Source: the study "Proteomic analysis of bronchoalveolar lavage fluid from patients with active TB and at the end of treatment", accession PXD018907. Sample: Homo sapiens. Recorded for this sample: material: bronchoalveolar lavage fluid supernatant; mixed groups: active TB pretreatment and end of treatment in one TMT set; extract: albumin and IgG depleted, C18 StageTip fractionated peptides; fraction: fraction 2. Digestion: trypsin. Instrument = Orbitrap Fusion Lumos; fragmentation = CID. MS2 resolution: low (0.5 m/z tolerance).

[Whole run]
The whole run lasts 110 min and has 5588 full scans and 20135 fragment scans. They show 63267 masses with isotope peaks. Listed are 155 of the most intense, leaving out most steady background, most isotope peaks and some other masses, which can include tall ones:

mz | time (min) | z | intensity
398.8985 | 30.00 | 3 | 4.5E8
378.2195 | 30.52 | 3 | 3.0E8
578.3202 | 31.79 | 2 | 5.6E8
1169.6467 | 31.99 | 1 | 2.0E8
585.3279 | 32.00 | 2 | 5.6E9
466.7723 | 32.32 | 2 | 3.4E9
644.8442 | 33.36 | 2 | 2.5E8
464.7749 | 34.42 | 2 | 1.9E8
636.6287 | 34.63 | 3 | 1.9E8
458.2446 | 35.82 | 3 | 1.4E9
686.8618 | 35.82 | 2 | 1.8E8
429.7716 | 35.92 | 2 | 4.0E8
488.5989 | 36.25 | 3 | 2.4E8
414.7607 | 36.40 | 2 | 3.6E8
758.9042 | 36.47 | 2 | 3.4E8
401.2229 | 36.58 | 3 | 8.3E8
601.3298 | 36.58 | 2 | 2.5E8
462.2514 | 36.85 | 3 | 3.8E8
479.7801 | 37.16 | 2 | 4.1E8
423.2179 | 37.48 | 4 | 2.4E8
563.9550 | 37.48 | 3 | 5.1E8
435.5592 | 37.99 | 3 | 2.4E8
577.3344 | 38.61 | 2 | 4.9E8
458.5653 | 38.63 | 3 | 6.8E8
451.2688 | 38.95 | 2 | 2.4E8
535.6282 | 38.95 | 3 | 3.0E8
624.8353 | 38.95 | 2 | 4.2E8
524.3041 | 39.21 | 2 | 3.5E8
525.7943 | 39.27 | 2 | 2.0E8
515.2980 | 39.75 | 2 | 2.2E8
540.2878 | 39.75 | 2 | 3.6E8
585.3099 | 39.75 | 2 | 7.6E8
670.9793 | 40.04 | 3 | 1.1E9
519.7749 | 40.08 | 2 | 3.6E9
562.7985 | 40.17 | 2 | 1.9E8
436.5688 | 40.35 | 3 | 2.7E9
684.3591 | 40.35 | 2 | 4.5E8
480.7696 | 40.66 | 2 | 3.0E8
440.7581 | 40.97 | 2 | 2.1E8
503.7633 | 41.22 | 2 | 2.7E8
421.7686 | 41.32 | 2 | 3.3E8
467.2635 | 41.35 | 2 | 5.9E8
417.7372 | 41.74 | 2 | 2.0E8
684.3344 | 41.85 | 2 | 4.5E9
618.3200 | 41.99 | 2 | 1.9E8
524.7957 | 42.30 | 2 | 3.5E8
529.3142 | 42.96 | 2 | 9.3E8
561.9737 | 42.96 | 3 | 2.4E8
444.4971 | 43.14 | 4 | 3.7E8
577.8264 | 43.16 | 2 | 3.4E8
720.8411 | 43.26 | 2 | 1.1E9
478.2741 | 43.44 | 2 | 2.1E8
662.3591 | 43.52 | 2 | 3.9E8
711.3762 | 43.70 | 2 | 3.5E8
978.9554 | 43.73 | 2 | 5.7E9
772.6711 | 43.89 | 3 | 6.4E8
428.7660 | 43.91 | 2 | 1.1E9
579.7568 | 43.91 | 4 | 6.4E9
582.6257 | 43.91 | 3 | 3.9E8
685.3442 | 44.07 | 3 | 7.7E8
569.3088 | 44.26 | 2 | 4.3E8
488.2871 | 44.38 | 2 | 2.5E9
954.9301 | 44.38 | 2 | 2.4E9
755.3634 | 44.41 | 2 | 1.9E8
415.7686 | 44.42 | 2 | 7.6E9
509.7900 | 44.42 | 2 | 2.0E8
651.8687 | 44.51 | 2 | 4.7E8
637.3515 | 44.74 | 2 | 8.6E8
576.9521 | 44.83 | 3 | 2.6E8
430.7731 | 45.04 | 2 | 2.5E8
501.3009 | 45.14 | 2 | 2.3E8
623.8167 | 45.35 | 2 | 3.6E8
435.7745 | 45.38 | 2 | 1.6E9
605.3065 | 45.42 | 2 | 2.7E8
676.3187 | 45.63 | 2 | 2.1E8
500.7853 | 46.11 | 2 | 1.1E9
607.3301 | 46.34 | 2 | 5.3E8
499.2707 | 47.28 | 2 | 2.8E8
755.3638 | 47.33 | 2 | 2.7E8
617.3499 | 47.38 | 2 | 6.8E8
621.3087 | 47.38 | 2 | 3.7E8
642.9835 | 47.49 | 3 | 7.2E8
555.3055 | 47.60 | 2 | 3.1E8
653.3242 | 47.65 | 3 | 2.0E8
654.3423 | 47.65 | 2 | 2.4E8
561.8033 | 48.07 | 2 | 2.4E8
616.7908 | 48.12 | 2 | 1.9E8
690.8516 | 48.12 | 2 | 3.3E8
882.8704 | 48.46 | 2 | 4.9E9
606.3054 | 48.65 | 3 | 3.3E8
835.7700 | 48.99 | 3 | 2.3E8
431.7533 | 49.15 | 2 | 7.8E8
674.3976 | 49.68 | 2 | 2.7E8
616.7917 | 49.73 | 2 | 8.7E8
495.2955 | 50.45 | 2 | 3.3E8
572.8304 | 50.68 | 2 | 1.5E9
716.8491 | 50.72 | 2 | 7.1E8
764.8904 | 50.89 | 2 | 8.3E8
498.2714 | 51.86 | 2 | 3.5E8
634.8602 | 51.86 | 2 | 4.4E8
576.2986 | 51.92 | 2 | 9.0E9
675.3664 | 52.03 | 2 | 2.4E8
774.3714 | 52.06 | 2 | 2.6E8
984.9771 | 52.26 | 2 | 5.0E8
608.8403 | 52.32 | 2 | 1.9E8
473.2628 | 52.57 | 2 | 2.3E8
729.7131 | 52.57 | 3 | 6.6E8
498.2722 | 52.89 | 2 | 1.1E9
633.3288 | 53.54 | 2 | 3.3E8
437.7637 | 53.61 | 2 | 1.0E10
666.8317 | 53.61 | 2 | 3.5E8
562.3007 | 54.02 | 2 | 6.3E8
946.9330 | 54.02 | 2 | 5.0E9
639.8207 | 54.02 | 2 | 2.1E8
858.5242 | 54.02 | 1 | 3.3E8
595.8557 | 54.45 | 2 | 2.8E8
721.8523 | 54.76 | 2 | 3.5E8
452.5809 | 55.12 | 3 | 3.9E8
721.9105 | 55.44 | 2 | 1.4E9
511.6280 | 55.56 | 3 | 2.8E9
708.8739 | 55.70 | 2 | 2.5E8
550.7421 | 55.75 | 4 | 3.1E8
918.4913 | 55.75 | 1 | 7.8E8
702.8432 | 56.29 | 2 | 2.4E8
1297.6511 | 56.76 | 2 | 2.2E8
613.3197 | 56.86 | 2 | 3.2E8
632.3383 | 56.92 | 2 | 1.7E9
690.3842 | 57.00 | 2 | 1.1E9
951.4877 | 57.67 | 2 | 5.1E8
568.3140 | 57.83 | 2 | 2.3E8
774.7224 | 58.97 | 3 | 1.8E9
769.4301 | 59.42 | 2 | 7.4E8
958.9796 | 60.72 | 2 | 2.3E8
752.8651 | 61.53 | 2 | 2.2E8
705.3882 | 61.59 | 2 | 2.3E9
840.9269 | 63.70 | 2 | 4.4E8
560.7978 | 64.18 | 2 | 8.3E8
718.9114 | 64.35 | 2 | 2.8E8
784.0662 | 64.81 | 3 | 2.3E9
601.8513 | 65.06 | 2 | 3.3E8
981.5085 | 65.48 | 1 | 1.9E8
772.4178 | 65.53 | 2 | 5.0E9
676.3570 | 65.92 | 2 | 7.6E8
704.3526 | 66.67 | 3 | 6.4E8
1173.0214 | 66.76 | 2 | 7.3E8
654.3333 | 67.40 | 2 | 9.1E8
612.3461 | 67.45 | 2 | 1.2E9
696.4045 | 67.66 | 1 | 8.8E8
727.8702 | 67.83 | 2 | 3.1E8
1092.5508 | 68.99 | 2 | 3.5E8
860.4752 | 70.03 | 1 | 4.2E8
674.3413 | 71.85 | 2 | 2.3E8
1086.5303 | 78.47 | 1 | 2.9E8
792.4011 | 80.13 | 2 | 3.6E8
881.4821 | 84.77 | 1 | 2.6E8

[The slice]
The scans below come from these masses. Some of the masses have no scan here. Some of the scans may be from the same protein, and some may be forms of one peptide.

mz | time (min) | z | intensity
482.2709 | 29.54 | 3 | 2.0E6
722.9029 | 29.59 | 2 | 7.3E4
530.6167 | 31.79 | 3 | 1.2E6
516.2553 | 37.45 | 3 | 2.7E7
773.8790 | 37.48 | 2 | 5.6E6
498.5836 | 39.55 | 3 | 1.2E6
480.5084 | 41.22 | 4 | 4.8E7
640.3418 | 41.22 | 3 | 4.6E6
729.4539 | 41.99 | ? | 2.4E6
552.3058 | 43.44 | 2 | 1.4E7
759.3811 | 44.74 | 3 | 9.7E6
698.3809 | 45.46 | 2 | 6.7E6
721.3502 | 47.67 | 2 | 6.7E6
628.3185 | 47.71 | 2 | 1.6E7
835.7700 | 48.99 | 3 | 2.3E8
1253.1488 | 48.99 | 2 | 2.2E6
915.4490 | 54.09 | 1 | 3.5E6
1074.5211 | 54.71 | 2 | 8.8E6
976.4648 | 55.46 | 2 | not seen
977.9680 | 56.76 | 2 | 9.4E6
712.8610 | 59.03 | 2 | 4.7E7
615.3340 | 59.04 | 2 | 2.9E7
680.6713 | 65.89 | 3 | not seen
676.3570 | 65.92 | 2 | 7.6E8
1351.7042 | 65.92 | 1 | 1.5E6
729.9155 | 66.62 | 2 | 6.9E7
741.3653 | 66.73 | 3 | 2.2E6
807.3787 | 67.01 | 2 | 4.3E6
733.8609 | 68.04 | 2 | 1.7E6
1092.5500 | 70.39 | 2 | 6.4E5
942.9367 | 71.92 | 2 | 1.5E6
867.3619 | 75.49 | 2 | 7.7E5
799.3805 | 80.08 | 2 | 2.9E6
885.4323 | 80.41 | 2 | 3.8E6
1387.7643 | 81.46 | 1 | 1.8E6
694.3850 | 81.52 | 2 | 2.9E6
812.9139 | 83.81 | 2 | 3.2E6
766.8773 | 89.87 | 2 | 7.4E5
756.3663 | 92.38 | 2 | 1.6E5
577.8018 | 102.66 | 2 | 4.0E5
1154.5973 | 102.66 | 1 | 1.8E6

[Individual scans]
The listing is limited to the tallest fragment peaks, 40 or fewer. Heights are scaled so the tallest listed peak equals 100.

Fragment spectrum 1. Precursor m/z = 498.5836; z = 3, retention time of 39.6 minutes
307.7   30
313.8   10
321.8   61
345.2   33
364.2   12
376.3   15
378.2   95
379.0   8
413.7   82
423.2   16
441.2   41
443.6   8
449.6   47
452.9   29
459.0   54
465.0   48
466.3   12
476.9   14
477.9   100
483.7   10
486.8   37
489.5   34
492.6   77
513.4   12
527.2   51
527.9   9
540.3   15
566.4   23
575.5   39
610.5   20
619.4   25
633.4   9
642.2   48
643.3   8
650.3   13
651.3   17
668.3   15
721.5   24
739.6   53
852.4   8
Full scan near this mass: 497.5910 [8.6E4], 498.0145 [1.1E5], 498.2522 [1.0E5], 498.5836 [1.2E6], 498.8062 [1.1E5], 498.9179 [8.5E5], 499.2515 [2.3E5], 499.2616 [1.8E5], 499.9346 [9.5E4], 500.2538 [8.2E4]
Identified fragments: 321.8 (b_3++) | 345.2 (b_1) | 378.2 (b_4++) | 413.7 (b_5++) | 423.2 (y_4-H2O) | 441.2 (y_4) | 459.0 (b_10+++) | 477.9 (b_6++) | 492.6 (parent-H2O+++) | 527.2 (b_7++) | 540.3 (y_5) | 566.4 (y_10-H2O++) | 575.5 (y_10++) | 610.5 (b_9-H2O++) | 619.4 (b_9++) | 642.2 (b_3) | 643.3 (b_3 M+1) | 650.3 (y_6-H2O) | 651.3 (y_6-NH3) | 668.3 (y_6) | 852.4 (y_8)
Proposed peptide: (tmt)-DC(cam)HLAQVPSHT (99%)
Source protein: Serotransferrin (TF, P02787)

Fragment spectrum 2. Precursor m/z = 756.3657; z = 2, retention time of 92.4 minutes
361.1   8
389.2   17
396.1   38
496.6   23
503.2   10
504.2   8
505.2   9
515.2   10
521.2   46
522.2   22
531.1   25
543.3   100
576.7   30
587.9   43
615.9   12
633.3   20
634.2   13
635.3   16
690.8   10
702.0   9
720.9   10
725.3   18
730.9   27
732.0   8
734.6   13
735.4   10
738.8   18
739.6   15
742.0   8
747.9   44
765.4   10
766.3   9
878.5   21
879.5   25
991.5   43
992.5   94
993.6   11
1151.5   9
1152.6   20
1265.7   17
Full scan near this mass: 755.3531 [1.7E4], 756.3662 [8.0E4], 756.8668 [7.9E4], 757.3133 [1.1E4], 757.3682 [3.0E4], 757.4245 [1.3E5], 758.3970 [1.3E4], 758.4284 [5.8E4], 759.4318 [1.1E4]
Identified fragments: 361.1 (y_3) | 503.2 (y_4-H2O) | 521.2 (y_4) | 522.2 (y_4 M+1) | 765.4 (b_4) | 878.5 (b_5) | 991.5 (b_6) | 1151.5 (b_7)
Proposed peptide: (tmt)-DQYELLC(cam)LDN (75%)
Source protein: Serotransferrin (TF, P02787), if the peptide is right

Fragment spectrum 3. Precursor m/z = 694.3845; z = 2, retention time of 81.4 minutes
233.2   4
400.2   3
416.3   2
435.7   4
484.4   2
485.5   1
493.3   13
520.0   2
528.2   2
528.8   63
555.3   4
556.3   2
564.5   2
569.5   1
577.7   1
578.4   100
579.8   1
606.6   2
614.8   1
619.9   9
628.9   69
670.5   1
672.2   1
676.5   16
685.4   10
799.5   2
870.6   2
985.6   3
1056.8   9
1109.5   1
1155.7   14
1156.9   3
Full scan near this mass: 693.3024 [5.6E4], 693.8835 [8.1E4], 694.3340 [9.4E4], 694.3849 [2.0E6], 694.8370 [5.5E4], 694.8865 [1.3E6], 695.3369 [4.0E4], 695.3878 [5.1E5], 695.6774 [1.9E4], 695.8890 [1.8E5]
Identified fragments: 233.2 (y_2) | 670.5 (b_5) | 685.4 (parent-H2O++) | 799.5 (b_6) | 870.6 (b_7) | 985.6 (b_8) | 1056.8 (b_9) | 1155.7 (b_10) | 1156.9 (b_10 M+1)
Proposed peptide: (tmt)-AIAANEADAVTL (90%)
Source protein: Serotransferrin (TF, P02787)

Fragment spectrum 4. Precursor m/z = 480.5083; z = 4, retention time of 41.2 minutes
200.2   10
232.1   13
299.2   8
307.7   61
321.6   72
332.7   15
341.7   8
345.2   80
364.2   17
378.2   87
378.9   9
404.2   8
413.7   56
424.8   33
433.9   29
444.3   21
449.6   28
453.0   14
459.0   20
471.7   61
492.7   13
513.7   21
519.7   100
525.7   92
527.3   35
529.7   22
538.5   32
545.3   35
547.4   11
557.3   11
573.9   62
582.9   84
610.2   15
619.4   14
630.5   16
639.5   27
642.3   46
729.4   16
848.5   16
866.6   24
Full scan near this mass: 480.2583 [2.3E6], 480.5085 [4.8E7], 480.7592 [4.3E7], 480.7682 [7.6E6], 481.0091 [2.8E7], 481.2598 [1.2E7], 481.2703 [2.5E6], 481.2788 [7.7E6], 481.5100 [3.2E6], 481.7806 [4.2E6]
Relative to scan 1, the neutral mass is about 425.28 Da heavier. Recurring here: that scan's b_3, b_3++, b_4++, b_5++, b_7++, b_9++ and b_10+++. Moved by the same mass: that scan's y_4 to 866.6 (y_8 here).
Identified fragments: 321.6 (b_3++) | 341.7 (y_6++) | 345.2 (y_3 or b_1) | 378.2 (b_4++) | 413.7 (b_5++) | 433.9 (y_8++) | 444.3 (y_4) | 459.0 (b_10+++) | 492.7 (b_11+++) | 525.7 (y_14+++ or b_12+++) | 527.3 (b_7++) | 545.3 (y_5) | 547.4 (y_10++) | 582.9 (y_11++) | 619.4 (b_9++) | 630.5 (y_12-H2O++) | 639.5 (y_12++) | 642.3 (b_3) | 729.4 (b_11-H2O++) | 848.5 (y_8-H2O) | 866.6 (y_8)
Proposed peptide: (tmt)-DC(cam)HLAQVPSHTVVAR (99%)
Source protein: Serotransferrin (TF, P02787)

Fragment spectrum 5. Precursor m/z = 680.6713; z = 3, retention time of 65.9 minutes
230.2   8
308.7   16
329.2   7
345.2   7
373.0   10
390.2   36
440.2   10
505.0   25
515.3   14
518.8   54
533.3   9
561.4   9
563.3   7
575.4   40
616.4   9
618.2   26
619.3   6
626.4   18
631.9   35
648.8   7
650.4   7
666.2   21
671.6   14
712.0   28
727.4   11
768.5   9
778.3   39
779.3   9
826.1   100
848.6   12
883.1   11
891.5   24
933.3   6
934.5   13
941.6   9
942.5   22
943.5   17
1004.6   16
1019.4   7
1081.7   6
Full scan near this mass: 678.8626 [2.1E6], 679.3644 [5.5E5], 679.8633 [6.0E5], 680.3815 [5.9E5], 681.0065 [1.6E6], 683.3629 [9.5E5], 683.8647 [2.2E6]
Identified fragments: 308.7 (b_3++) | 345.2 (b_1) | 373.0 (b_4++ or y_3-NH3) | 390.2 (y_3) | 505.0 (y_4) | 518.8 (b_6++) | 575.4 (b_7++) | 616.4 (b_3) | 618.2 (y_5) | 619.3 (y_5 M+1) | 631.9 (b_8++) | 648.8 (y_10++) | 712.0 (b_9++) | 727.4 (b_4-NH3) | 768.5 (b_10++) | 778.3 (y_6) | 779.3 (y_6 M+1) | 826.1 (b_11++) | 848.6 (y_13++) | 883.1 (b_12++) | 891.5 (y_7) | 933.3 (b_13++) | 1004.6 (y_8) | 1019.4 (b_6-NH3)
Proposed peptide: (tmt)-DRDQYELLC(cam)LDNTR (99%)
Source protein: Serotransferrin (TF, P02787)

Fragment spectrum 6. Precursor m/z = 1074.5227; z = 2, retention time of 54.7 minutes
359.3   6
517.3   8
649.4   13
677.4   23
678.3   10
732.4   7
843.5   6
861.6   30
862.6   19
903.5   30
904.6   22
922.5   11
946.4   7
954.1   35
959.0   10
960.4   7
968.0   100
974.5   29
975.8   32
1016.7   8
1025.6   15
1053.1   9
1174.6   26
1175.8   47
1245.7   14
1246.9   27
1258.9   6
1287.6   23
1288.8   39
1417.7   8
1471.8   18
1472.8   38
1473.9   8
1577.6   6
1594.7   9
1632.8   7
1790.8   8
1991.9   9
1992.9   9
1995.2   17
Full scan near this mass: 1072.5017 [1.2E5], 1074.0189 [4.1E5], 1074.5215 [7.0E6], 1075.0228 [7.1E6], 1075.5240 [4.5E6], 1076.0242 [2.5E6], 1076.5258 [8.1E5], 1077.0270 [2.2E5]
Identified fragments: 359.3 (b_1) | 517.3 (b_3) | 649.4 (a_4) | 677.4 (b_4) | 678.3 (b_4 M+1) | 732.4 (y_4) | 843.5 (y_5-H2O) | 861.6 (y_5) | 862.6 (y_5 M+1) | 903.5 (b_6) | 904.6 (b_6 M+1) | 946.4 (a_7) | 974.5 (b_7) | 1174.6 (y_8) | 1245.7 (y_9) | 1287.6 (b_10) | 1471.8 (y_11)
Proposed peptide: (tmt)-EGTC(cam)PEAPTDEC(cam)K(tmt)PV (99%)
Source protein: Serotransferrin (TF, P02787)

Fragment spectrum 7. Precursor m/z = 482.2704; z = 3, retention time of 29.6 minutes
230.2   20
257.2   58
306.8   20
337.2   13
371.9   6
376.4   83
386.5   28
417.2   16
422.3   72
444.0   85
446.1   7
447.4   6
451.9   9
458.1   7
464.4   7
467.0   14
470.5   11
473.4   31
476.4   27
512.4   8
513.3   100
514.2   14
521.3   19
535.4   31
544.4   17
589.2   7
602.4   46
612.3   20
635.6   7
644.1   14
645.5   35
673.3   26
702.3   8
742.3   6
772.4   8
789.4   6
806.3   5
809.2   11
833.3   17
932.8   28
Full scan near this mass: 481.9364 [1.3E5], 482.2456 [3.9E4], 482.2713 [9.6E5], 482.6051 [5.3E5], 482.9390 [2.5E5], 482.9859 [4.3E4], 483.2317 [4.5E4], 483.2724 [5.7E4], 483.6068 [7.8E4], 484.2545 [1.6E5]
Identified fragments: 257.2 (y_2++) | 306.8 (y_3++) | 337.2 (b_4++) | 376.4 (y_1) | 386.5 (y_4++) | 417.2 (b_5++) | 422.3 (y_5++) | 444.0 (y_7+++) | 467.0 (b_6++) | 473.4 (b_2) | 476.4 (parent-H2O+++) | 513.3 (y_2) | 514.2 (y_2 M+1) | 535.4 (b_7++) | 602.4 (b_3) | 612.3 (y_3) | 673.3 (b_4) | 772.4 (y_4) | 833.3 (b_5)
Proposed peptide: DK(tmt)EAC(cam)VHK(tmt) (99%)
Source protein: Serotransferrin (TF, P02787)

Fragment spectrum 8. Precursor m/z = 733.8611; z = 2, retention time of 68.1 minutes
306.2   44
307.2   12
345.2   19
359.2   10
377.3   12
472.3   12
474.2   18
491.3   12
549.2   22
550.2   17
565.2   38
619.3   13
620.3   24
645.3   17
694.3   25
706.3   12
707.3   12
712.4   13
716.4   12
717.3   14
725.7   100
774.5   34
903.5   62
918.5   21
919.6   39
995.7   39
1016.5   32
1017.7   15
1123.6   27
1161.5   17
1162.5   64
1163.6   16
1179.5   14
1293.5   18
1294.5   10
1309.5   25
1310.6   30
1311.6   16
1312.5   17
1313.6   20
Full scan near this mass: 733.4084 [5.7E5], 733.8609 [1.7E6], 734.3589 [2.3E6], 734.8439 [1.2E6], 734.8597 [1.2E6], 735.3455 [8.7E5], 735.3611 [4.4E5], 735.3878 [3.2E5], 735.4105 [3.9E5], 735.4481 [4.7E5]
Identified fragments: 306.2 (y_2) | 359.2 (b_1) | 472.3 (b_2) | 549.2 (y_4) | 619.3 (b_3) | 706.3 (b_4) | 725.7 (parent-NH3++) | 918.5 (b_6) | 995.7 (y_8) | 1161.5 (b_8)
Proposed peptide: (tmt)-ELFSPDQDMR (99%)
Source protein: Uteroglobin (SCGB1A1, P11684)

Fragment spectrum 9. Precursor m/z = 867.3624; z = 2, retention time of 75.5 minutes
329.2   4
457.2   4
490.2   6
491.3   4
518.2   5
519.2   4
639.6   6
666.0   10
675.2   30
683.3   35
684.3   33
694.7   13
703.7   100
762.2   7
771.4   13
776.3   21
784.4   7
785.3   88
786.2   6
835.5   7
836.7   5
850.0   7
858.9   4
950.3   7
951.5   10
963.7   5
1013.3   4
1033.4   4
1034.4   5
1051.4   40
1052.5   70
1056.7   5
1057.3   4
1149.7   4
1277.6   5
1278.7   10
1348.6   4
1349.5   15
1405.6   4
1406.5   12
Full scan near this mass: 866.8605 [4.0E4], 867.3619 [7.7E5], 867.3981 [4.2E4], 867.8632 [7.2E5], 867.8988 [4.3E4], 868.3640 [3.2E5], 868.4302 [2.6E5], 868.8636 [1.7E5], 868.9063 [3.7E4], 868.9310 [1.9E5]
Identified fragments: 329.2 (y_2) | 457.2 (y_4) | 518.2 (a_3) | 683.3 (y_6) | 784.4 (y_7) | 835.5 (b_5) | 950.3 (b_6) | 1033.4 (b_7-H2O) | 1034.4 (b_7-NH3) | 1051.4 (b_7) | 1277.6 (b_9) | 1348.6 (b_10) | 1405.6 (b_11)
Proposed peptide: (tmt)-SDNC(cam)EDTPEAGYF (99%)
Source protein: Serotransferrin (TF, P02787)

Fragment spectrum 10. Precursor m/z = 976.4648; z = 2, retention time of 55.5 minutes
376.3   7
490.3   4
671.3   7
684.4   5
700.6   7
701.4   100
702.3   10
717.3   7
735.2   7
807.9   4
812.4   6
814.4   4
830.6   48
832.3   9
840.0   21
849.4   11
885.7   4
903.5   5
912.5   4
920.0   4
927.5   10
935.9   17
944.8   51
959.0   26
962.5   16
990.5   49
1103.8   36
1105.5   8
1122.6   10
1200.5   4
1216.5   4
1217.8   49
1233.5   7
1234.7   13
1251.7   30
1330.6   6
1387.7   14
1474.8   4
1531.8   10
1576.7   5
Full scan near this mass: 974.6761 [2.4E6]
Identified fragments: 376.3 (y_1) | 490.3 (y_2) | 684.4 (y_4-NH3) | 701.4 (y_4) | 702.3 (y_4 M+1) | 717.3 (b_7-H2O) | 735.2 (b_7) | 812.4 (y_5-H2O) | 830.6 (y_5) | 832.3 (b_8-NH3) | 840.0 (y_13++) | 849.4 (b_8) | 920.0 (y_14++) | 962.5 (b_9) | 990.5 (y_6) | 1103.8 (y_7) | 1105.5 (b_10-NH3) | 1122.6 (b_10) | 1217.8 (y_8) | 1233.5 (b_11-H2O) | 1234.7 (b_11-NH3) | 1251.7 (b_11) | 1387.7 (y_10) | 1474.8 (y_11) | 1531.8 (y_12) | 1576.7 (b_14)
Proposed peptide: LC(cam)M(ox)GSGLNLC(cam)EPNNK(tmt) (99%)
Source protein: Serotransferrin (TF, P02787)

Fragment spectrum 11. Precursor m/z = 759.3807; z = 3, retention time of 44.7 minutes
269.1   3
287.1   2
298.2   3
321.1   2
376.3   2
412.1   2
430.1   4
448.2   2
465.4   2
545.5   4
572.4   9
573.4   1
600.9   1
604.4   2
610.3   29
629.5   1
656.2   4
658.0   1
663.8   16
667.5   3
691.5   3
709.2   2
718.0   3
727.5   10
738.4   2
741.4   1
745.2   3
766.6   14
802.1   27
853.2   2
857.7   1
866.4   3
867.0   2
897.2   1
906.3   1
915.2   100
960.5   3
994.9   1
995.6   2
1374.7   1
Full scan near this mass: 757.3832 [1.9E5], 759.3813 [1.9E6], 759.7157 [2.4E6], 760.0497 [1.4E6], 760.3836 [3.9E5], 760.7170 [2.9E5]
Identified fragments: 376.3 (y_1) | 430.1 (b_4-H2O) | 448.2 (b_4) | 545.5 (y_5++) | 572.4 (y_3) | 573.4 (y_3 M+1) | 610.3 (y_6++ or y_12+++) | 656.2 (b_6-H2O) | 663.8 (y_13+++) | 667.5 (y_7++) | 709.2 (y_8-H2O++) | 718.0 (y_8++) | 745.2 (b_7) | 766.6 (y_9++) | 802.1 (y_10++) | 853.2 (b_13++) | 866.4 (y_11++) | 915.2 (y_12++)
Proposed peptide: EGTC(cam)PEAPTDEC(cam)K(tmt)PVK(tmt) (99%)
Source protein: Serotransferrin (TF, P02787)

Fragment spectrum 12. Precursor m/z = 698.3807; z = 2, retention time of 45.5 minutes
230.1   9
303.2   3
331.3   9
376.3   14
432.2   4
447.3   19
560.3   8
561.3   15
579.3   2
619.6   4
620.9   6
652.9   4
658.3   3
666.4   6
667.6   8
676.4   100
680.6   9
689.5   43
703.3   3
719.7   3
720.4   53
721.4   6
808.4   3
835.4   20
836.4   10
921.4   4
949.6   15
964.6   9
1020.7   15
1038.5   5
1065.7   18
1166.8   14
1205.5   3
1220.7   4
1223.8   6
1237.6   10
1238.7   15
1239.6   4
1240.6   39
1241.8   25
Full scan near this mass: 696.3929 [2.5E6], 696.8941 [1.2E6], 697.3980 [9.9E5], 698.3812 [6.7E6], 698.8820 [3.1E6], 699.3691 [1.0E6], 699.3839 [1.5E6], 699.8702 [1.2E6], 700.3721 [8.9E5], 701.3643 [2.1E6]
Identified fragments: 303.2 (a_1) | 331.3 (b_1) | 376.3 (y_1) | 432.2 (b_2) | 447.3 (y_2) | 560.3 (y_3) | 561.3 (b_3) | 658.3 (b_4-H2O) | 676.4 (b_4) | 689.5 (parent-H2O++) | 703.3 (y_4-NH3) | 720.4 (y_4) | 721.4 (y_4 M+1) | 808.4 (a_5) | 835.4 (y_5) | 921.4 (a_6) | 949.6 (b_6) | 964.6 (y_6) | 1020.7 (b_7) | 1065.7 (y_7)
Proposed peptide: (tmt)-TTEDC(cam)IAK(tmt) (99%)
Source protein: Serotransferrin (TF, P02787)

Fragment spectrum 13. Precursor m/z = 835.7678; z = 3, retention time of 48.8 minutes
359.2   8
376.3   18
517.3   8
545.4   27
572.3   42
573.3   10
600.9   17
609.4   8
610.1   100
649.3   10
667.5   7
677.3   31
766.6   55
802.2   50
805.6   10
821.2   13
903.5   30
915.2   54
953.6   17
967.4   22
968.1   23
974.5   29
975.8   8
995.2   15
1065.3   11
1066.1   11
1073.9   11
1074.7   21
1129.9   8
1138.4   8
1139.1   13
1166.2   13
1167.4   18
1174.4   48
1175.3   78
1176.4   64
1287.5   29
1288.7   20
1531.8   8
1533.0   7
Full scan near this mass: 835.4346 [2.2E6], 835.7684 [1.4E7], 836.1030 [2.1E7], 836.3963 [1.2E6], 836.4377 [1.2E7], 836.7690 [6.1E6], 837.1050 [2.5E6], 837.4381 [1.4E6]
Compared with scan 11, this peptide measures about 229.16 Da heavier. Recurring here: scan 11's y_1, y_3, y_5++, y_7++, y_9++, y_10++ and y_12++. Shifted by that mass, divided by the ion's charge: scan 11's b_4 to 677.3, b_7 to 974.5, b_13++ to 967.4.
Identified fragments: 359.2 (b_1) | 376.3 (y_1) | 517.3 (b_3) | 545.4 (y_5++) | 572.3 (y_3) | 573.3 (y_3 M+1) | 610.1 (y_6++) | 649.3 (a_4) | 667.5 (y_7++) | 677.3 (b_4) | 766.6 (y_9++) | 802.2 (y_10++) | 903.5 (b_6) | 915.2 (y_12++) | 967.4 (b_13++) | 974.5 (b_7) | 995.2 (y_13++) | 1065.3 (y_15-H2O++ or b_15++) | 1073.9 (y_15++) | 1287.5 (b_10) | 1288.7 (b_10 M+1) | 1531.8 (y_9) | 1533.0 (y_9 M+1)
Proposed peptide: (tmt)-EGTC(cam)PEAPTDEC(cam)K(tmt)PVK(tmt) (99%)
Source protein: Serotransferrin (TF, P02787)

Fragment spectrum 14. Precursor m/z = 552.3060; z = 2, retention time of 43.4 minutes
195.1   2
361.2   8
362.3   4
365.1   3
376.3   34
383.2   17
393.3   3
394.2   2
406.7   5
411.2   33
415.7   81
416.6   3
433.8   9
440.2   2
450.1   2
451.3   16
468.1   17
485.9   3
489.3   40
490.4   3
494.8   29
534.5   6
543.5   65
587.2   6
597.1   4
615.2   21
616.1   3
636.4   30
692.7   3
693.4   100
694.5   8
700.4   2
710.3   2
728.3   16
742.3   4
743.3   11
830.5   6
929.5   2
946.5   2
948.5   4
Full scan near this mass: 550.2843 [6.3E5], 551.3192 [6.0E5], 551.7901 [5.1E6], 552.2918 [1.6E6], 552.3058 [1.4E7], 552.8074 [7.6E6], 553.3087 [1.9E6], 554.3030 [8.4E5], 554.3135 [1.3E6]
Identified fragments: 376.3 (y_1) | 383.2 (a_4) | 411.2 (b_4) | 415.7 (y_5++) | 440.2 (a_5) | 450.1 (b_5-H2O) | 451.3 (y_6++) | 468.1 (b_5) | 489.3 (y_2) | 490.4 (y_2 M+1) | 494.8 (y_7++) | 543.5 (parent-H2O++) | 587.2 (a_6) | 597.1 (b_6-H2O) | 615.2 (b_6) | 616.1 (b_6 M+1) | 636.4 (y_3) | 693.4 (y_4) | 694.5 (y_4 M+1) | 700.4 (a_7) | 710.3 (b_7-H2O) | 728.3 (b_7) | 830.5 (y_5)
Proposed peptide: DSAHGFLK(tmt) (99%)
Source protein: Serotransferrin (TF, P02787)

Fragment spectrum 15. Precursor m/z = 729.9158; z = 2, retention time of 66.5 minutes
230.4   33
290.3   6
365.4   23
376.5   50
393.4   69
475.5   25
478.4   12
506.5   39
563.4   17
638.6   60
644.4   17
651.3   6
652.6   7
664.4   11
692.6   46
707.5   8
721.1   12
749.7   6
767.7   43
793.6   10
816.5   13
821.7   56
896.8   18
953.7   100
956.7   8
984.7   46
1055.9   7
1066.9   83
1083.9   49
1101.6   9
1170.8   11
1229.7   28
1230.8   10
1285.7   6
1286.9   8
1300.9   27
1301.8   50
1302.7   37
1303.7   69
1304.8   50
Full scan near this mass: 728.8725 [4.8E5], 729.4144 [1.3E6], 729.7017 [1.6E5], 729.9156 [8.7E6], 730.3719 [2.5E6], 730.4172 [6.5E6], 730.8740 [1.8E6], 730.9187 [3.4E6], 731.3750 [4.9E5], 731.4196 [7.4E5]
Identified fragments: 365.4 (a_1) | 376.5 (y_1) | 393.4 (b_1) | 475.5 (y_2) | 478.4 (a_2) | 506.5 (b_2) | 563.4 (b_3) | 638.6 (y_3) | 692.6 (b_4) | 721.1 (parent-H2O++) | 749.7 (y_4-H2O) | 767.7 (y_4) | 793.6 (a_5) | 821.7 (b_5) | 896.8 (y_5) | 953.7 (y_6) | 956.7 (a_6) | 984.7 (b_6) | 1055.9 (a_7) | 1066.9 (y_7) | 1083.9 (b_7)
Proposed peptide: (tmt)-YLGEEYVK(tmt) (99%)
Source protein: Serotransferrin (TF, P02787)

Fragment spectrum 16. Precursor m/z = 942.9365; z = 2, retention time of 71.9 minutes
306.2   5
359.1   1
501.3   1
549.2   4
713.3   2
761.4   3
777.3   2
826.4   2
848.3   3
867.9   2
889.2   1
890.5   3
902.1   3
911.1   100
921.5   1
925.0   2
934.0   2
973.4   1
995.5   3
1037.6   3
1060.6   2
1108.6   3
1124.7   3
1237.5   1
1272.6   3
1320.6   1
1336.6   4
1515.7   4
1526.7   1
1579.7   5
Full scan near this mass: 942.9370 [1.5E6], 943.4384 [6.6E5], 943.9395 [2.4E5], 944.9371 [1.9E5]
Relative to scan 8, the neutral mass is about 418.15 Da heavier. Shared peaks include that scan's y_2, y_4 and y_8. Moved by the same mass: scan 8's b_1 to 777.3 (b_5 here), b_2 to 890.5 (b_6 here), b_3 to 1037.6 (b_7 here), b_4 to 1124.7 (b_8 here), b_6 to 1336.6 (b_10 here).
Identified fragments: 306.2 (y_2) | 501.3 (b_3) | 549.2 (y_4) | 761.4 (y_6) | 777.3 (b_5) | 848.3 (y_7) | 890.5 (b_6) | 934.0 (parent-H2O++) | 995.5 (y_8) | 1037.6 (b_7) | 1108.6 (y_9) | 1124.7 (b_8) | 1336.6 (b_10) | 1579.7 (b_12)
Proposed peptide: (tmt)-EAAM(ox)ELFSPDQDMR (99%)
Source protein: Uteroglobin (SCGB1A1, P11684)

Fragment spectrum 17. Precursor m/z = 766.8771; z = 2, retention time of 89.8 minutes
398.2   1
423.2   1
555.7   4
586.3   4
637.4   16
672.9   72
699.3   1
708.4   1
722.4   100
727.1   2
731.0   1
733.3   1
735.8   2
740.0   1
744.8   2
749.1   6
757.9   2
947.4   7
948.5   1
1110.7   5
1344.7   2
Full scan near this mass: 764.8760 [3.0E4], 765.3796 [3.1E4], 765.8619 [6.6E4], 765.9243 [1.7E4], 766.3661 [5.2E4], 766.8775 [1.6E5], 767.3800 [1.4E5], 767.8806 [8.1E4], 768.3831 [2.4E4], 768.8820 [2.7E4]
Identified fragments: 423.2 (y_4) | 586.3 (y_5) | 637.4 (b_8++) | 947.4 (b_6) | 948.5 (b_6 M+1) | 1344.7 (b_9)
Proposed peptide: (tmt)-EDPQTFYYAVA (90%)
Source protein: Serotransferrin (TF, P02787)

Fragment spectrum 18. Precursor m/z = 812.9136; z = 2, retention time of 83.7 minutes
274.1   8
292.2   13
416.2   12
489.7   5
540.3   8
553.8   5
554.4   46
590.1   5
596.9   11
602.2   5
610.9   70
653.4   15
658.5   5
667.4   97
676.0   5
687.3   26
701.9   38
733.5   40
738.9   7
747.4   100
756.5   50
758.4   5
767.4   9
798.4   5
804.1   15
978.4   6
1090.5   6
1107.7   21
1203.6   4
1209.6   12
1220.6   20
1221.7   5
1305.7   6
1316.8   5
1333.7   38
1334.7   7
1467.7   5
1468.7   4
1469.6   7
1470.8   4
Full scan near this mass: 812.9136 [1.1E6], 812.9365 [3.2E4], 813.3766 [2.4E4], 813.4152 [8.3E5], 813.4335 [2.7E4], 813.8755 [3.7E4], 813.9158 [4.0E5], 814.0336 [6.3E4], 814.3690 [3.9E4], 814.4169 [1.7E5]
Identified fragments: 274.1 (y_2-H2O) | 292.2 (y_2) | 416.2 (b_2) | 489.7 (b_6++) | 554.4 (b_7++ or b_3-H2O) | 610.9 (b_8++) | 667.4 (b_9++) | 687.3 (b_4) | 747.4 (b_10++) | 798.4 (b_5-NH3) | 804.1 (parent-H2O++) | 978.4 (b_6) | 1090.5 (b_7-NH3) | 1107.7 (b_7) | 1203.6 (b_8-NH3) | 1209.6 (y_9) | 1220.6 (b_8) | 1221.7 (b_8 M+1) | 1305.7 (a_9) | 1316.8 (b_9-NH3) | 1333.7 (b_9) | 1334.7 (b_9 M+1)
Proposed peptide: (tmt)-ADRDQYELLC(cam)L (99%)
Source protein: Serotransferrin (TF, P02787)

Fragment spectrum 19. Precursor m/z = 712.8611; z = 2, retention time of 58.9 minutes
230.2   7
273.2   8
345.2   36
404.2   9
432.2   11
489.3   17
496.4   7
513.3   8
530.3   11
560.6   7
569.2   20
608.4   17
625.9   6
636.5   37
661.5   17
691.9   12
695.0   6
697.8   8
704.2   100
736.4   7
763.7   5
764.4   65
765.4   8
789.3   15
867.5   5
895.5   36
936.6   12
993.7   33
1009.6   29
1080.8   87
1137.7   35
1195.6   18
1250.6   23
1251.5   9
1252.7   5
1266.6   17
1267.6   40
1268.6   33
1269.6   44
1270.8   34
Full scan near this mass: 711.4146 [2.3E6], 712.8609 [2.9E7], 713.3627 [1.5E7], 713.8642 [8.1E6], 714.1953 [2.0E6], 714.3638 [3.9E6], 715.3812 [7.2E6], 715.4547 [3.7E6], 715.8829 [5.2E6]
Identified fragments: 345.2 (b_1) | 404.2 (a_2) | 432.2 (b_2) | 489.3 (b_3) | 513.3 (y_4-NH3) | 530.3 (y_4) | 608.4 (a_4) | 636.5 (b_4) | 661.5 (y_5) | 704.2 (parent-H2O++) | 736.4 (a_5) | 764.4 (b_5) | 765.4 (b_5 M+1) | 789.3 (y_6) | 867.5 (a_6) | 895.5 (b_6) | 936.6 (y_7) | 993.7 (y_8) | 1009.6 (b_7) | 1080.8 (y_9) | 1137.7 (b_8) | 1250.6 (b_9) | 1251.5 (b_9 M+1)
Proposed peptide: (tmt)-DSGFQMNQLR (99%)
Source protein: Serotransferrin (TF, P02787)

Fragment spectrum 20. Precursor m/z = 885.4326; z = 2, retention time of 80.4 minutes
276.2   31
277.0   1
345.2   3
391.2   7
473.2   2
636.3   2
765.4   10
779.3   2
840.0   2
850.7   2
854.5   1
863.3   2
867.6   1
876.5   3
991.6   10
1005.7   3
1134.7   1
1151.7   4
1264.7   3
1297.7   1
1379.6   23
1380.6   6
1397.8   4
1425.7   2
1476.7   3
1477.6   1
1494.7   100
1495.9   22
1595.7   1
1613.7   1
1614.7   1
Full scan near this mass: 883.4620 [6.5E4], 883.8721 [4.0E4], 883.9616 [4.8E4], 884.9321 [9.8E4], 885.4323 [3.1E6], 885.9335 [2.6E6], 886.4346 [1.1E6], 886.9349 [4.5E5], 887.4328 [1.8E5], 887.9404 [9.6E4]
Identified fragments: 276.2 (y_2) | 345.2 (b_1) | 391.2 (y_3) | 636.3 (b_3) | 765.4 (b_4) | 779.3 (y_6) | 876.5 (parent-H2O++) | 991.6 (b_6) | 1005.7 (y_8) | 1151.7 (b_7) | 1264.7 (b_8) | 1297.7 (y_10) | 1379.6 (b_9) | 1380.6 (b_9 M+1) | 1425.7 (y_11) | 1476.7 (b_10-H2O) | 1477.6 (b_10-H2O M+1) | 1494.7 (b_10) | 1495.9 (b_10 M+1) | 1595.7 (b_11)
Proposed peptide: (tmt)-DQYELLC(cam)LDN(deam)TR (99%)
Source protein: Serotransferrin (TF, P02787)

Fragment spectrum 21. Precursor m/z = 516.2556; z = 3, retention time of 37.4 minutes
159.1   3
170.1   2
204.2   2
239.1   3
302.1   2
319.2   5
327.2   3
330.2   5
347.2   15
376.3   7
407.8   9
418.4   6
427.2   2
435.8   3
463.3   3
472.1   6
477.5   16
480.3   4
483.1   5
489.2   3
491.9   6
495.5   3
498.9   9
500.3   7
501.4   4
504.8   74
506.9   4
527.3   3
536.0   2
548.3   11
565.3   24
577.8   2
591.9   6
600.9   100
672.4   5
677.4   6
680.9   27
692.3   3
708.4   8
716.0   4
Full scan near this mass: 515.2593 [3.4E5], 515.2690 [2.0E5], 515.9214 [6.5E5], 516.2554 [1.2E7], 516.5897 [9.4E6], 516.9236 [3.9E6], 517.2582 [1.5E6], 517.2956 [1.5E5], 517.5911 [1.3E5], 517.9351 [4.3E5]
Identified fragments: 319.2 (a_2) | 347.2 (b_2) | 376.3 (y_1) | 407.8 (y_5++) | 435.8 (b_7++) | 477.5 (y_2) | 536.0 (b_9++) | 548.3 (y_3) | 565.3 (y_8++) | 600.9 (y_9++) | 677.4 (y_4) | 680.9 (y_10++)
Proposed peptide: WC(cam)AVSEHEATK(tmt) (99%)
Source protein: Serotransferrin (TF, P02787)

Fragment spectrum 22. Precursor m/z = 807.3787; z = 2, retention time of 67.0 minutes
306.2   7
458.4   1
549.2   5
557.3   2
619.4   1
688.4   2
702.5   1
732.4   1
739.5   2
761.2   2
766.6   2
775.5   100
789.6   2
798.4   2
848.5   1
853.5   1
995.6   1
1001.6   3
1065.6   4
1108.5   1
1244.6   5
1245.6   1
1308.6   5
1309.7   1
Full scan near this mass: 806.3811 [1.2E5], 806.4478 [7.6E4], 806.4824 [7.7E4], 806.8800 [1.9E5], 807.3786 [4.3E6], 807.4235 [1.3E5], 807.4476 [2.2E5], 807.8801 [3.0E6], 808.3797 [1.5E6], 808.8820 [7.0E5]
Compared with scan 16, this peptide measures about 271.12 Da lighter. The peaks in common include scan 16's y_2 and y_4. Moved by the same mass: that scan's b_7 to 766.6 (b_4 here), b_8 to 853.5 (b_5 here), b_10 to 1065.6 (b_7 here), b_12 to 1308.6 (b_9 here).
Identified fragments: 306.2 (y_2) | 549.2 (y_4) | 766.6 (b_4) | 853.5 (b_5) | 1065.6 (b_7) | 1308.6 (b_9) | 1309.7 (b_9 M+1)
Proposed peptide: (tmt)-M(ox)ELFSPDQDMR (99%)
Source protein: Uteroglobin (SCGB1A1, P11684)

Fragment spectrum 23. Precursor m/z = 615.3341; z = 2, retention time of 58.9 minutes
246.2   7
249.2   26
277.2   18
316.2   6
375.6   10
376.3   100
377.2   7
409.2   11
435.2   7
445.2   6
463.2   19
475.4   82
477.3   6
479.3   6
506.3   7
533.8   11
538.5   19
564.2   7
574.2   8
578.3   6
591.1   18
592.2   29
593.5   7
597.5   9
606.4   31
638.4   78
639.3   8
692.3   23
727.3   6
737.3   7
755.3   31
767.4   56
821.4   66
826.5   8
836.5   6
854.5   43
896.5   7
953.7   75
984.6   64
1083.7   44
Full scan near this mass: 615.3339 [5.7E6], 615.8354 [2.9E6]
Against scan 15, the neutral mass is about 229.16 Da lighter. The peaks in common include scan 15's y_1, y_2, y_3, y_4, y_5 and y_6. Shifted by that mass: that scan's b_2 to 277.2, b_4 to 463.2, b_5 to 592.2, b_6 to 755.3, b_7 to 854.5.
Identified fragments: 249.2 (a_2) | 277.2 (b_2) | 316.2 (b_3-H2O) | 376.3 (y_1) | 377.2 (y_1 M+1) | 435.2 (a_4) | 445.2 (b_4-H2O) | 463.2 (b_4) | 475.4 (y_2) | 477.3 (y_6++) | 533.8 (y_7++) | 564.2 (a_5) | 574.2 (b_5-H2O) | 592.2 (b_5) | 606.4 (parent-H2O++) | 638.4 (y_3) | 639.3 (y_3 M+1) | 727.3 (a_6) | 737.3 (b_6-H2O) | 755.3 (b_6) | 767.4 (y_4) | 826.5 (a_7) | 836.5 (b_7-H2O) | 854.5 (b_7) | 896.5 (y_5) | 953.7 (y_6)
Proposed peptide: YLGEEYVK(tmt) (99%)
Source protein: Serotransferrin (TF, P02787)

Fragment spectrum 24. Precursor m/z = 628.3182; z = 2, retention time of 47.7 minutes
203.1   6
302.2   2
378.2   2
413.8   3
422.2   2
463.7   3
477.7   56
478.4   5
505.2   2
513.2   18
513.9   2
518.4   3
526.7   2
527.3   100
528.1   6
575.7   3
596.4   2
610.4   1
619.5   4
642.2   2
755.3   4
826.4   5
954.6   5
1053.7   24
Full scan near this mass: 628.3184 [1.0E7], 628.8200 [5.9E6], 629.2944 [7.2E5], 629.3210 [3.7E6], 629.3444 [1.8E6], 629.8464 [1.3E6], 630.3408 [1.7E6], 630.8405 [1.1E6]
Compared with scan 1, the neutral mass is about 238.11 Da lighter. The peaks in common include scan 1's b_3, b_5++, b_6++ and b_7++. Shifted by that mass: scan 1's y_4 to 203.1 (y_2 here), y_5 to 302.2 (y_3 here).
Identified fragments: 203.1 (y_2) | 302.2 (y_3) | 413.8 (b_5++) | 477.7 (b_6++) | 505.2 (b_2) | 527.3 (b_7++) | 575.7 (b_8++) | 596.4 (y_6-H2O) | 619.5 (parent-H2O++) | 642.2 (b_3) | 755.3 (b_4) | 826.4 (b_5) | 954.6 (b_6) | 1053.7 (b_7)
Proposed peptide: (tmt)-DC(cam)HLAQVPS (99%)
Source protein: Serotransferrin (TF, P02787)

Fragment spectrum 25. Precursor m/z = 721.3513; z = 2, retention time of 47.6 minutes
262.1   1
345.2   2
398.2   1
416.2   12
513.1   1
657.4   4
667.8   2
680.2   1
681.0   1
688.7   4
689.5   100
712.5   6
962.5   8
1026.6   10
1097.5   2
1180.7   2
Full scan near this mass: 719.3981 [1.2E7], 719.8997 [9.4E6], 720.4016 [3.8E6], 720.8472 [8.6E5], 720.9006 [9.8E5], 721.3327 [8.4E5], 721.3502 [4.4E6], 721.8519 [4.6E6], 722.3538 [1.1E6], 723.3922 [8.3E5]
Identified fragments: 345.2 (b_1) | 398.2 (y_3-H2O) | 416.2 (y_3) | 712.5 (parent-H2O++) | 1026.6 (b_7)
Proposed peptide: (tmt)-DSGFQM(ox)N(deam)QLR (50%)
Source protein: Serotransferrin (TF, P02787), if the peptide is right

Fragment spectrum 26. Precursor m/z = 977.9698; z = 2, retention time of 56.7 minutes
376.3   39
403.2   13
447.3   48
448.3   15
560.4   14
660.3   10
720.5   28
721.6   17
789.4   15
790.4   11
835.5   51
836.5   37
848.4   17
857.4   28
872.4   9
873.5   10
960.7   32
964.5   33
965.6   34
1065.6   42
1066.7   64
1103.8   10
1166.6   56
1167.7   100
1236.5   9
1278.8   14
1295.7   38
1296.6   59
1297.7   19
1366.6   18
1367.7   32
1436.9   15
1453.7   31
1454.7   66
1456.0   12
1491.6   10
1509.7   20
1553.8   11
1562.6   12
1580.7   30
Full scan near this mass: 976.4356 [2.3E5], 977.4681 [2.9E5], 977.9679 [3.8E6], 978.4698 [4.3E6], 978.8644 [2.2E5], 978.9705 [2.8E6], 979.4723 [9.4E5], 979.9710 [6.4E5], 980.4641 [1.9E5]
Against scan 12, the neutral mass is about 559.18 Da heavier. Recurring here: that scan's y_1, y_2, y_3, y_4, y_5, y_6 and y_7.
Identified fragments: 376.3 (y_1) | 403.2 (b_3) | 447.3 (y_2) | 448.3 (y_2 M+1) | 560.4 (y_3) | 660.3 (b_6) | 720.5 (y_4) | 721.6 (y_4 M+1) | 789.4 (b_7) | 835.5 (y_5) | 872.4 (b_8-H2O) | 964.5 (y_6) | 1065.6 (y_7) | 1166.6 (y_8) | 1295.7 (y_9) | 1366.6 (y_10) | 1453.7 (y_11)
Proposed peptide: IEC(cam)VSAETTEDC(cam)IAK(tmt) (99%)
Source protein: Serotransferrin (TF, P02787)

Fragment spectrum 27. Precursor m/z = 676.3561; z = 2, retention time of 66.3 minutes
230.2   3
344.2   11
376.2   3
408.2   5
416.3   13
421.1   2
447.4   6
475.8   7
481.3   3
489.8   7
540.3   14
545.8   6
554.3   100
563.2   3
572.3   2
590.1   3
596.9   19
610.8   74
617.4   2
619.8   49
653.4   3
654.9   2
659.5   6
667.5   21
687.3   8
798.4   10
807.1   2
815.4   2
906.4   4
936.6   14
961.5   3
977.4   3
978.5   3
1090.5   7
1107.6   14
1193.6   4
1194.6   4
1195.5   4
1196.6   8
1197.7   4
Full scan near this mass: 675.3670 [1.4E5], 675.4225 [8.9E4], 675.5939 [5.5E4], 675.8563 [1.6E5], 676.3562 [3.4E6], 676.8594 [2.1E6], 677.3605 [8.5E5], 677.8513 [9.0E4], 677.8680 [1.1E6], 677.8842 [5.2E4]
Relative to scan 18, the neutral mass is about 273.12 Da lighter. Shared peaks include scan 18's b_2, b_4, b_7 and b_8++. Shifted by that mass: scan 18's y_9 to 936.6 (y_7 here).
Identified fragments: 344.2 (b_4++) | 416.3 (b_2) | 554.3 (b_3-H2O or b_7++) | 572.3 (b_3) | 610.8 (b_8++) | 659.5 (a_4) | 667.5 (parent-H2O++) | 687.3 (b_4) | 798.4 (b_5-NH3) | 815.4 (b_5) | 936.6 (y_7) | 961.5 (b_6-NH3) | 1090.5 (b_7-NH3) | 1107.6 (b_7)
Proposed peptide: (tmt)-ADRDQYELL (99%)
Source protein: Serotransferrin (TF, P02787)

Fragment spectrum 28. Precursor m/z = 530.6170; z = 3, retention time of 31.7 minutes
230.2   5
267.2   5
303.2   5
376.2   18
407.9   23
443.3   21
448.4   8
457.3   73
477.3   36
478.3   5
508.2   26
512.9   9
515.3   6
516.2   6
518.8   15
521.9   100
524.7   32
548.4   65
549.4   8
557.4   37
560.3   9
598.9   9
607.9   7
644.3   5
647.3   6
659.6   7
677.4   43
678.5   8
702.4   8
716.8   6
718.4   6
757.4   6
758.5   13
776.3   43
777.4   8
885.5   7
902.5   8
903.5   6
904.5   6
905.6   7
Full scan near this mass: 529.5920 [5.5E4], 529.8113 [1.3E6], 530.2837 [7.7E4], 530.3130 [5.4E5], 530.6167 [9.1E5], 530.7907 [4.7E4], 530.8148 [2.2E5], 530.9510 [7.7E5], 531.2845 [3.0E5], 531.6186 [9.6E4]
Relative to scan 21, this peptide measures about 43.08 Da heavier. Shared peaks include that scan's y_1, y_2, y_3, y_4 and y_5++. Shifted by that mass, divided by the ion's charge: that scan's b_7++ to 457.3 (b_6++ here), b_9++ to 557.4 (b_8++ here).
Identified fragments: 376.2 (y_1) | 407.9 (y_5++) | 448.4 (b_6-H2O++) | 457.3 (b_6++) | 477.3 (y_2) | 478.3 (y_2 M+1) | 512.9 (b_7-H2O++) | 521.9 (b_7++) | 524.7 (parent-H2O+++) | 548.4 (y_3) | 549.4 (y_3 M+1) | 557.4 (b_8++) | 560.3 (b_3) | 598.9 (b_9-H2O++) | 607.9 (b_9++) | 647.3 (b_4) | 677.4 (y_4) | 678.5 (y_4 M+1) | 776.3 (b_5) | 777.4 (b_5 M+1)
Proposed peptide: (tmt)-C(cam)AVSEHEATK(tmt) (99%)
Source protein: Serotransferrin (TF, P02787)

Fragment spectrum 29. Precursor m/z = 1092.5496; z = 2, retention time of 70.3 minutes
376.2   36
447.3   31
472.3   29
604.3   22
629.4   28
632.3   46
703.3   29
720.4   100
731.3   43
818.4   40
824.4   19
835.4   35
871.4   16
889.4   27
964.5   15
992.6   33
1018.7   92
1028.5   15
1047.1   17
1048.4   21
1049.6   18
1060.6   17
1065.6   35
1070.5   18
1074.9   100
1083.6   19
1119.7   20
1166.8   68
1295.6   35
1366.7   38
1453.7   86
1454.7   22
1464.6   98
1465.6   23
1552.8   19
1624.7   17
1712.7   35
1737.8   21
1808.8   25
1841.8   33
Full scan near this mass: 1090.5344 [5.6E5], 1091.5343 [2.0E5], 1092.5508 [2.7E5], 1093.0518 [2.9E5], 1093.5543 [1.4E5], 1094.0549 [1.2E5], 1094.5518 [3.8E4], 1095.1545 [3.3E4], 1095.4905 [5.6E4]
Compared with scan 26, the neutral mass is about 229.16 Da heavier. Shared peaks include that scan's y_4, y_5, y_6, y_7, y_8, y_9, y_10 and y_11. Moved by the same mass: that scan's b_3 to 632.3, b_6 to 889.4.
Identified fragments: 376.2 (y_1) | 447.3 (y_2) | 472.3 (b_2) | 604.3 (a_3) | 632.3 (b_3) | 703.3 (a_4 or y_4-NH3) | 720.4 (y_4) | 731.3 (b_4) | 818.4 (b_5) | 835.4 (y_5) | 871.4 (b_6-H2O) | 889.4 (b_6) | 964.5 (y_6) | 1048.4 (y_7-NH3) | 1065.6 (y_7) | 1083.6 (parent-H2O++) | 1166.8 (y_8) | 1295.6 (y_9) | 1366.7 (y_10) | 1453.7 (y_11) | 1454.7 (y_11 M+1) | 1464.6 (b_11) | 1465.6 (b_11 M+1) | 1552.8 (y_12) | 1624.7 (b_12) | 1712.7 (y_13) | 1737.8 (b_13) | 1808.8 (b_14) | 1841.8 (y_14)
Proposed peptide: (tmt)-IEC(cam)VSAETTEDC(cam)IAK(tmt) (99%)
Source protein: Serotransferrin (TF, P02787)

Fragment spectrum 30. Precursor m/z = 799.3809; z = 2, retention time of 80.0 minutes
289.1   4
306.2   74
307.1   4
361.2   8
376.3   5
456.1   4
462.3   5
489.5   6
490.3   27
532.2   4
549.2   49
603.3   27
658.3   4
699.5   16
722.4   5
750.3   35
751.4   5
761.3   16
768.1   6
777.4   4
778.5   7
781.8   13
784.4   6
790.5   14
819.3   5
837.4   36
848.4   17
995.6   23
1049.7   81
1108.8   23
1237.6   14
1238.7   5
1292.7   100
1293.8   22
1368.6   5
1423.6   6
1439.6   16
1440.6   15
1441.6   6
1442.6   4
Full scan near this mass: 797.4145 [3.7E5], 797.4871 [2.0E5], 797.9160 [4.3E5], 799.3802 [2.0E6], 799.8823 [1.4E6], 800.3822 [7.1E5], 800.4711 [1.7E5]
Against scan 22, this peptide measures about 16.00 Da lighter. Shared peaks include that scan's y_2 and y_4. Moved by the same mass: that scan's b_4 to 750.3, b_5 to 837.4, b_9 to 1292.7.
Identified fragments: 289.1 (y_2-NH3) | 306.2 (y_2) | 361.2 (b_1) | 462.3 (a_2) | 490.3 (b_2) | 532.2 (y_4-NH3) | 549.2 (y_4) | 603.3 (b_3) | 722.4 (a_4) | 750.3 (b_4) | 751.4 (b_4 M+1) | 761.3 (y_6) | 790.5 (parent-H2O++) | 819.3 (b_5-H2O) | 837.4 (b_5) | 848.4 (y_7) | 995.6 (y_8) | 1237.6 (y_10) | 1238.7 (y_10 M+1) | 1292.7 (b_9) | 1293.8 (b_9 M+1) | 1423.6 (b_10)
Proposed peptide: (tmt)-MELFSPDQDMR (99%)
Source protein: Uteroglobin (SCGB1A1, P11684)

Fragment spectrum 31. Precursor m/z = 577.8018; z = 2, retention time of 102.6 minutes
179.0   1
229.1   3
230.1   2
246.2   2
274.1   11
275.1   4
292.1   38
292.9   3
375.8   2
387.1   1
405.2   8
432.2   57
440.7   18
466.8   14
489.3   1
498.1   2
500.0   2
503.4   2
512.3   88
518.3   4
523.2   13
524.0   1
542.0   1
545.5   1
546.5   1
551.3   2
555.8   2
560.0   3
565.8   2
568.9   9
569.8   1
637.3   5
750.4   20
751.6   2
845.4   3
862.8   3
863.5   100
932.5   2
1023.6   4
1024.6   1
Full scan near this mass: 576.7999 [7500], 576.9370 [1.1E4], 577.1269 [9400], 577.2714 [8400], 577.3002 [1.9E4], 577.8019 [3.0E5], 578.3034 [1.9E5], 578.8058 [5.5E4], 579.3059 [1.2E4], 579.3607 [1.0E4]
Identified fragments: 274.1 (y_2-H2O) | 292.1 (y_2) | 405.2 (y_3) | 518.3 (y_4) | 568.9 (parent-H2O++) | 637.3 (b_3) | 750.4 (b_4) | 845.4 (b_5-H2O) | 863.5 (b_5) | 1023.6 (b_6) | 1024.6 (b_6 M+1)
Proposed peptide: (tmt)-DYELLC(cam)L (98%)
Source protein: Serotransferrin (TF, P02787)

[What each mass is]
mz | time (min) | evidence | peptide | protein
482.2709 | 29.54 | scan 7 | DK(tmt)EAC(cam)VHK(tmt) | TF
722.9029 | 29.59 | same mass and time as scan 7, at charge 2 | DK(tmt)EAC(cam)VHK(tmt) | TF
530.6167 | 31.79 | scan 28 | (tmt)-C(cam)AVSEHEATK(tmt) | TF
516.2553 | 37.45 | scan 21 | WC(cam)AVSEHEATK(tmt) | TF
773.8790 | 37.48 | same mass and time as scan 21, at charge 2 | WC(cam)AVSEHEATK(tmt) | TF
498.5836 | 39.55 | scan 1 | (tmt)-DC(cam)HLAQVPSHT | TF
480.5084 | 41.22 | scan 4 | (tmt)-DC(cam)HLAQVPSHTVVAR | TF
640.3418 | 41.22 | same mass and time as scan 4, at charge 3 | (tmt)-DC(cam)HLAQVPSHTVVAR | TF
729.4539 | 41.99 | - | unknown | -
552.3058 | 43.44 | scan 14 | DSAHGFLK(tmt) | TF
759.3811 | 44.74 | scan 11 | EGTC(cam)PEAPTDEC(cam)K(tmt)PVK(tmt) | TF
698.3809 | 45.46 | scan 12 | (tmt)-TTEDC(cam)IAK(tmt) | TF
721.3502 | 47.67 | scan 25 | (tmt)-DSGFQM(ox)N(deam)QLR (only a guess) | TF, if the peptide is right
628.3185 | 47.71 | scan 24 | (tmt)-DC(cam)HLAQVPS | TF
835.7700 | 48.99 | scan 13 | (tmt)-EGTC(cam)PEAPTDEC(cam)K(tmt)PVK(tmt) | TF
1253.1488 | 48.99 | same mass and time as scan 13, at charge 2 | (tmt)-EGTC(cam)PEAPTDEC(cam)K(tmt)PVK(tmt) | TF
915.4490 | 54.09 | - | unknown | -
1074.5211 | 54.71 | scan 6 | (tmt)-EGTC(cam)PEAPTDEC(cam)K(tmt)PV | TF
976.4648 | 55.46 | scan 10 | LC(cam)M(ox)GSGLNLC(cam)EPNNK(tmt) | TF
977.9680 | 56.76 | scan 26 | IEC(cam)VSAETTEDC(cam)IAK(tmt) | TF
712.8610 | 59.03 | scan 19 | (tmt)-DSGFQMNQLR | TF
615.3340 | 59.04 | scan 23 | YLGEEYVK(tmt) | TF
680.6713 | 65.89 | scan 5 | (tmt)-DRDQYELLC(cam)LDNTR | TF
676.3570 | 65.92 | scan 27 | (tmt)-ADRDQYELL | TF
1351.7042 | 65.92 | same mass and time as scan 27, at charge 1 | (tmt)-ADRDQYELL | TF
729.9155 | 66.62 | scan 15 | (tmt)-YLGEEYVK(tmt) | TF
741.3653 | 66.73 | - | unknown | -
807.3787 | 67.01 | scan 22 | (tmt)-M(ox)ELFSPDQDMR | SCGB1A1
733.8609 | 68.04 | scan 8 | (tmt)-ELFSPDQDMR | SCGB1A1
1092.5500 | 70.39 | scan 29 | (tmt)-IEC(cam)VSAETTEDC(cam)IAK(tmt) | TF
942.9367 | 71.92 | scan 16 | (tmt)-EAAM(ox)ELFSPDQDMR | SCGB1A1
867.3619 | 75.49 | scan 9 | (tmt)-SDNC(cam)EDTPEAGYF | TF
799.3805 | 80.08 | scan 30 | (tmt)-MELFSPDQDMR | SCGB1A1
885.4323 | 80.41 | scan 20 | (tmt)-DQYELLC(cam)LDN(deam)TR | TF
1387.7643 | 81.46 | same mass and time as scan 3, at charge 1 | (tmt)-AIAANEADAVTL | TF
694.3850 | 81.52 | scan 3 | (tmt)-AIAANEADAVTL | TF
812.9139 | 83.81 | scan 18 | (tmt)-ADRDQYELLC(cam)L | TF
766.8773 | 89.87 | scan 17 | (tmt)-EDPQTFYYAVA | TF
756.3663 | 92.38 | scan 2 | (tmt)-DQYELLC(cam)LDN (uncertain) | TF, if the peptide is right
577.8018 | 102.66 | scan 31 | (tmt)-DYELLC(cam)L | TF
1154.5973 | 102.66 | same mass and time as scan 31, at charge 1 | (tmt)-DYELLC(cam)L | TF

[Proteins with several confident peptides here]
- Scans 1, 3, 4, 5, 6, 7, 9, 10, 11, 12, 13, 14, 15, 17, 18, 19, 20, 21, 23, 24, 26, 27, 28, 29 and 31: 22 peptides of Serotransferrin (TF, P02787). These scans cover residues 27-37, 70-81, 108-118, 123-132, 237-251, 259-273, 316-323, 347-362, 385-399, 434-446, 516-530, 577-583, 611-618 and 669-676 of its 698 residues. Scans 2 and 25 may belong here too.
- Scans 8, 16, 22 and 30: 3 peptides of Uteroglobin (SCGB1A1, P11684). These scans cover residues 43-56 of its 91 residues.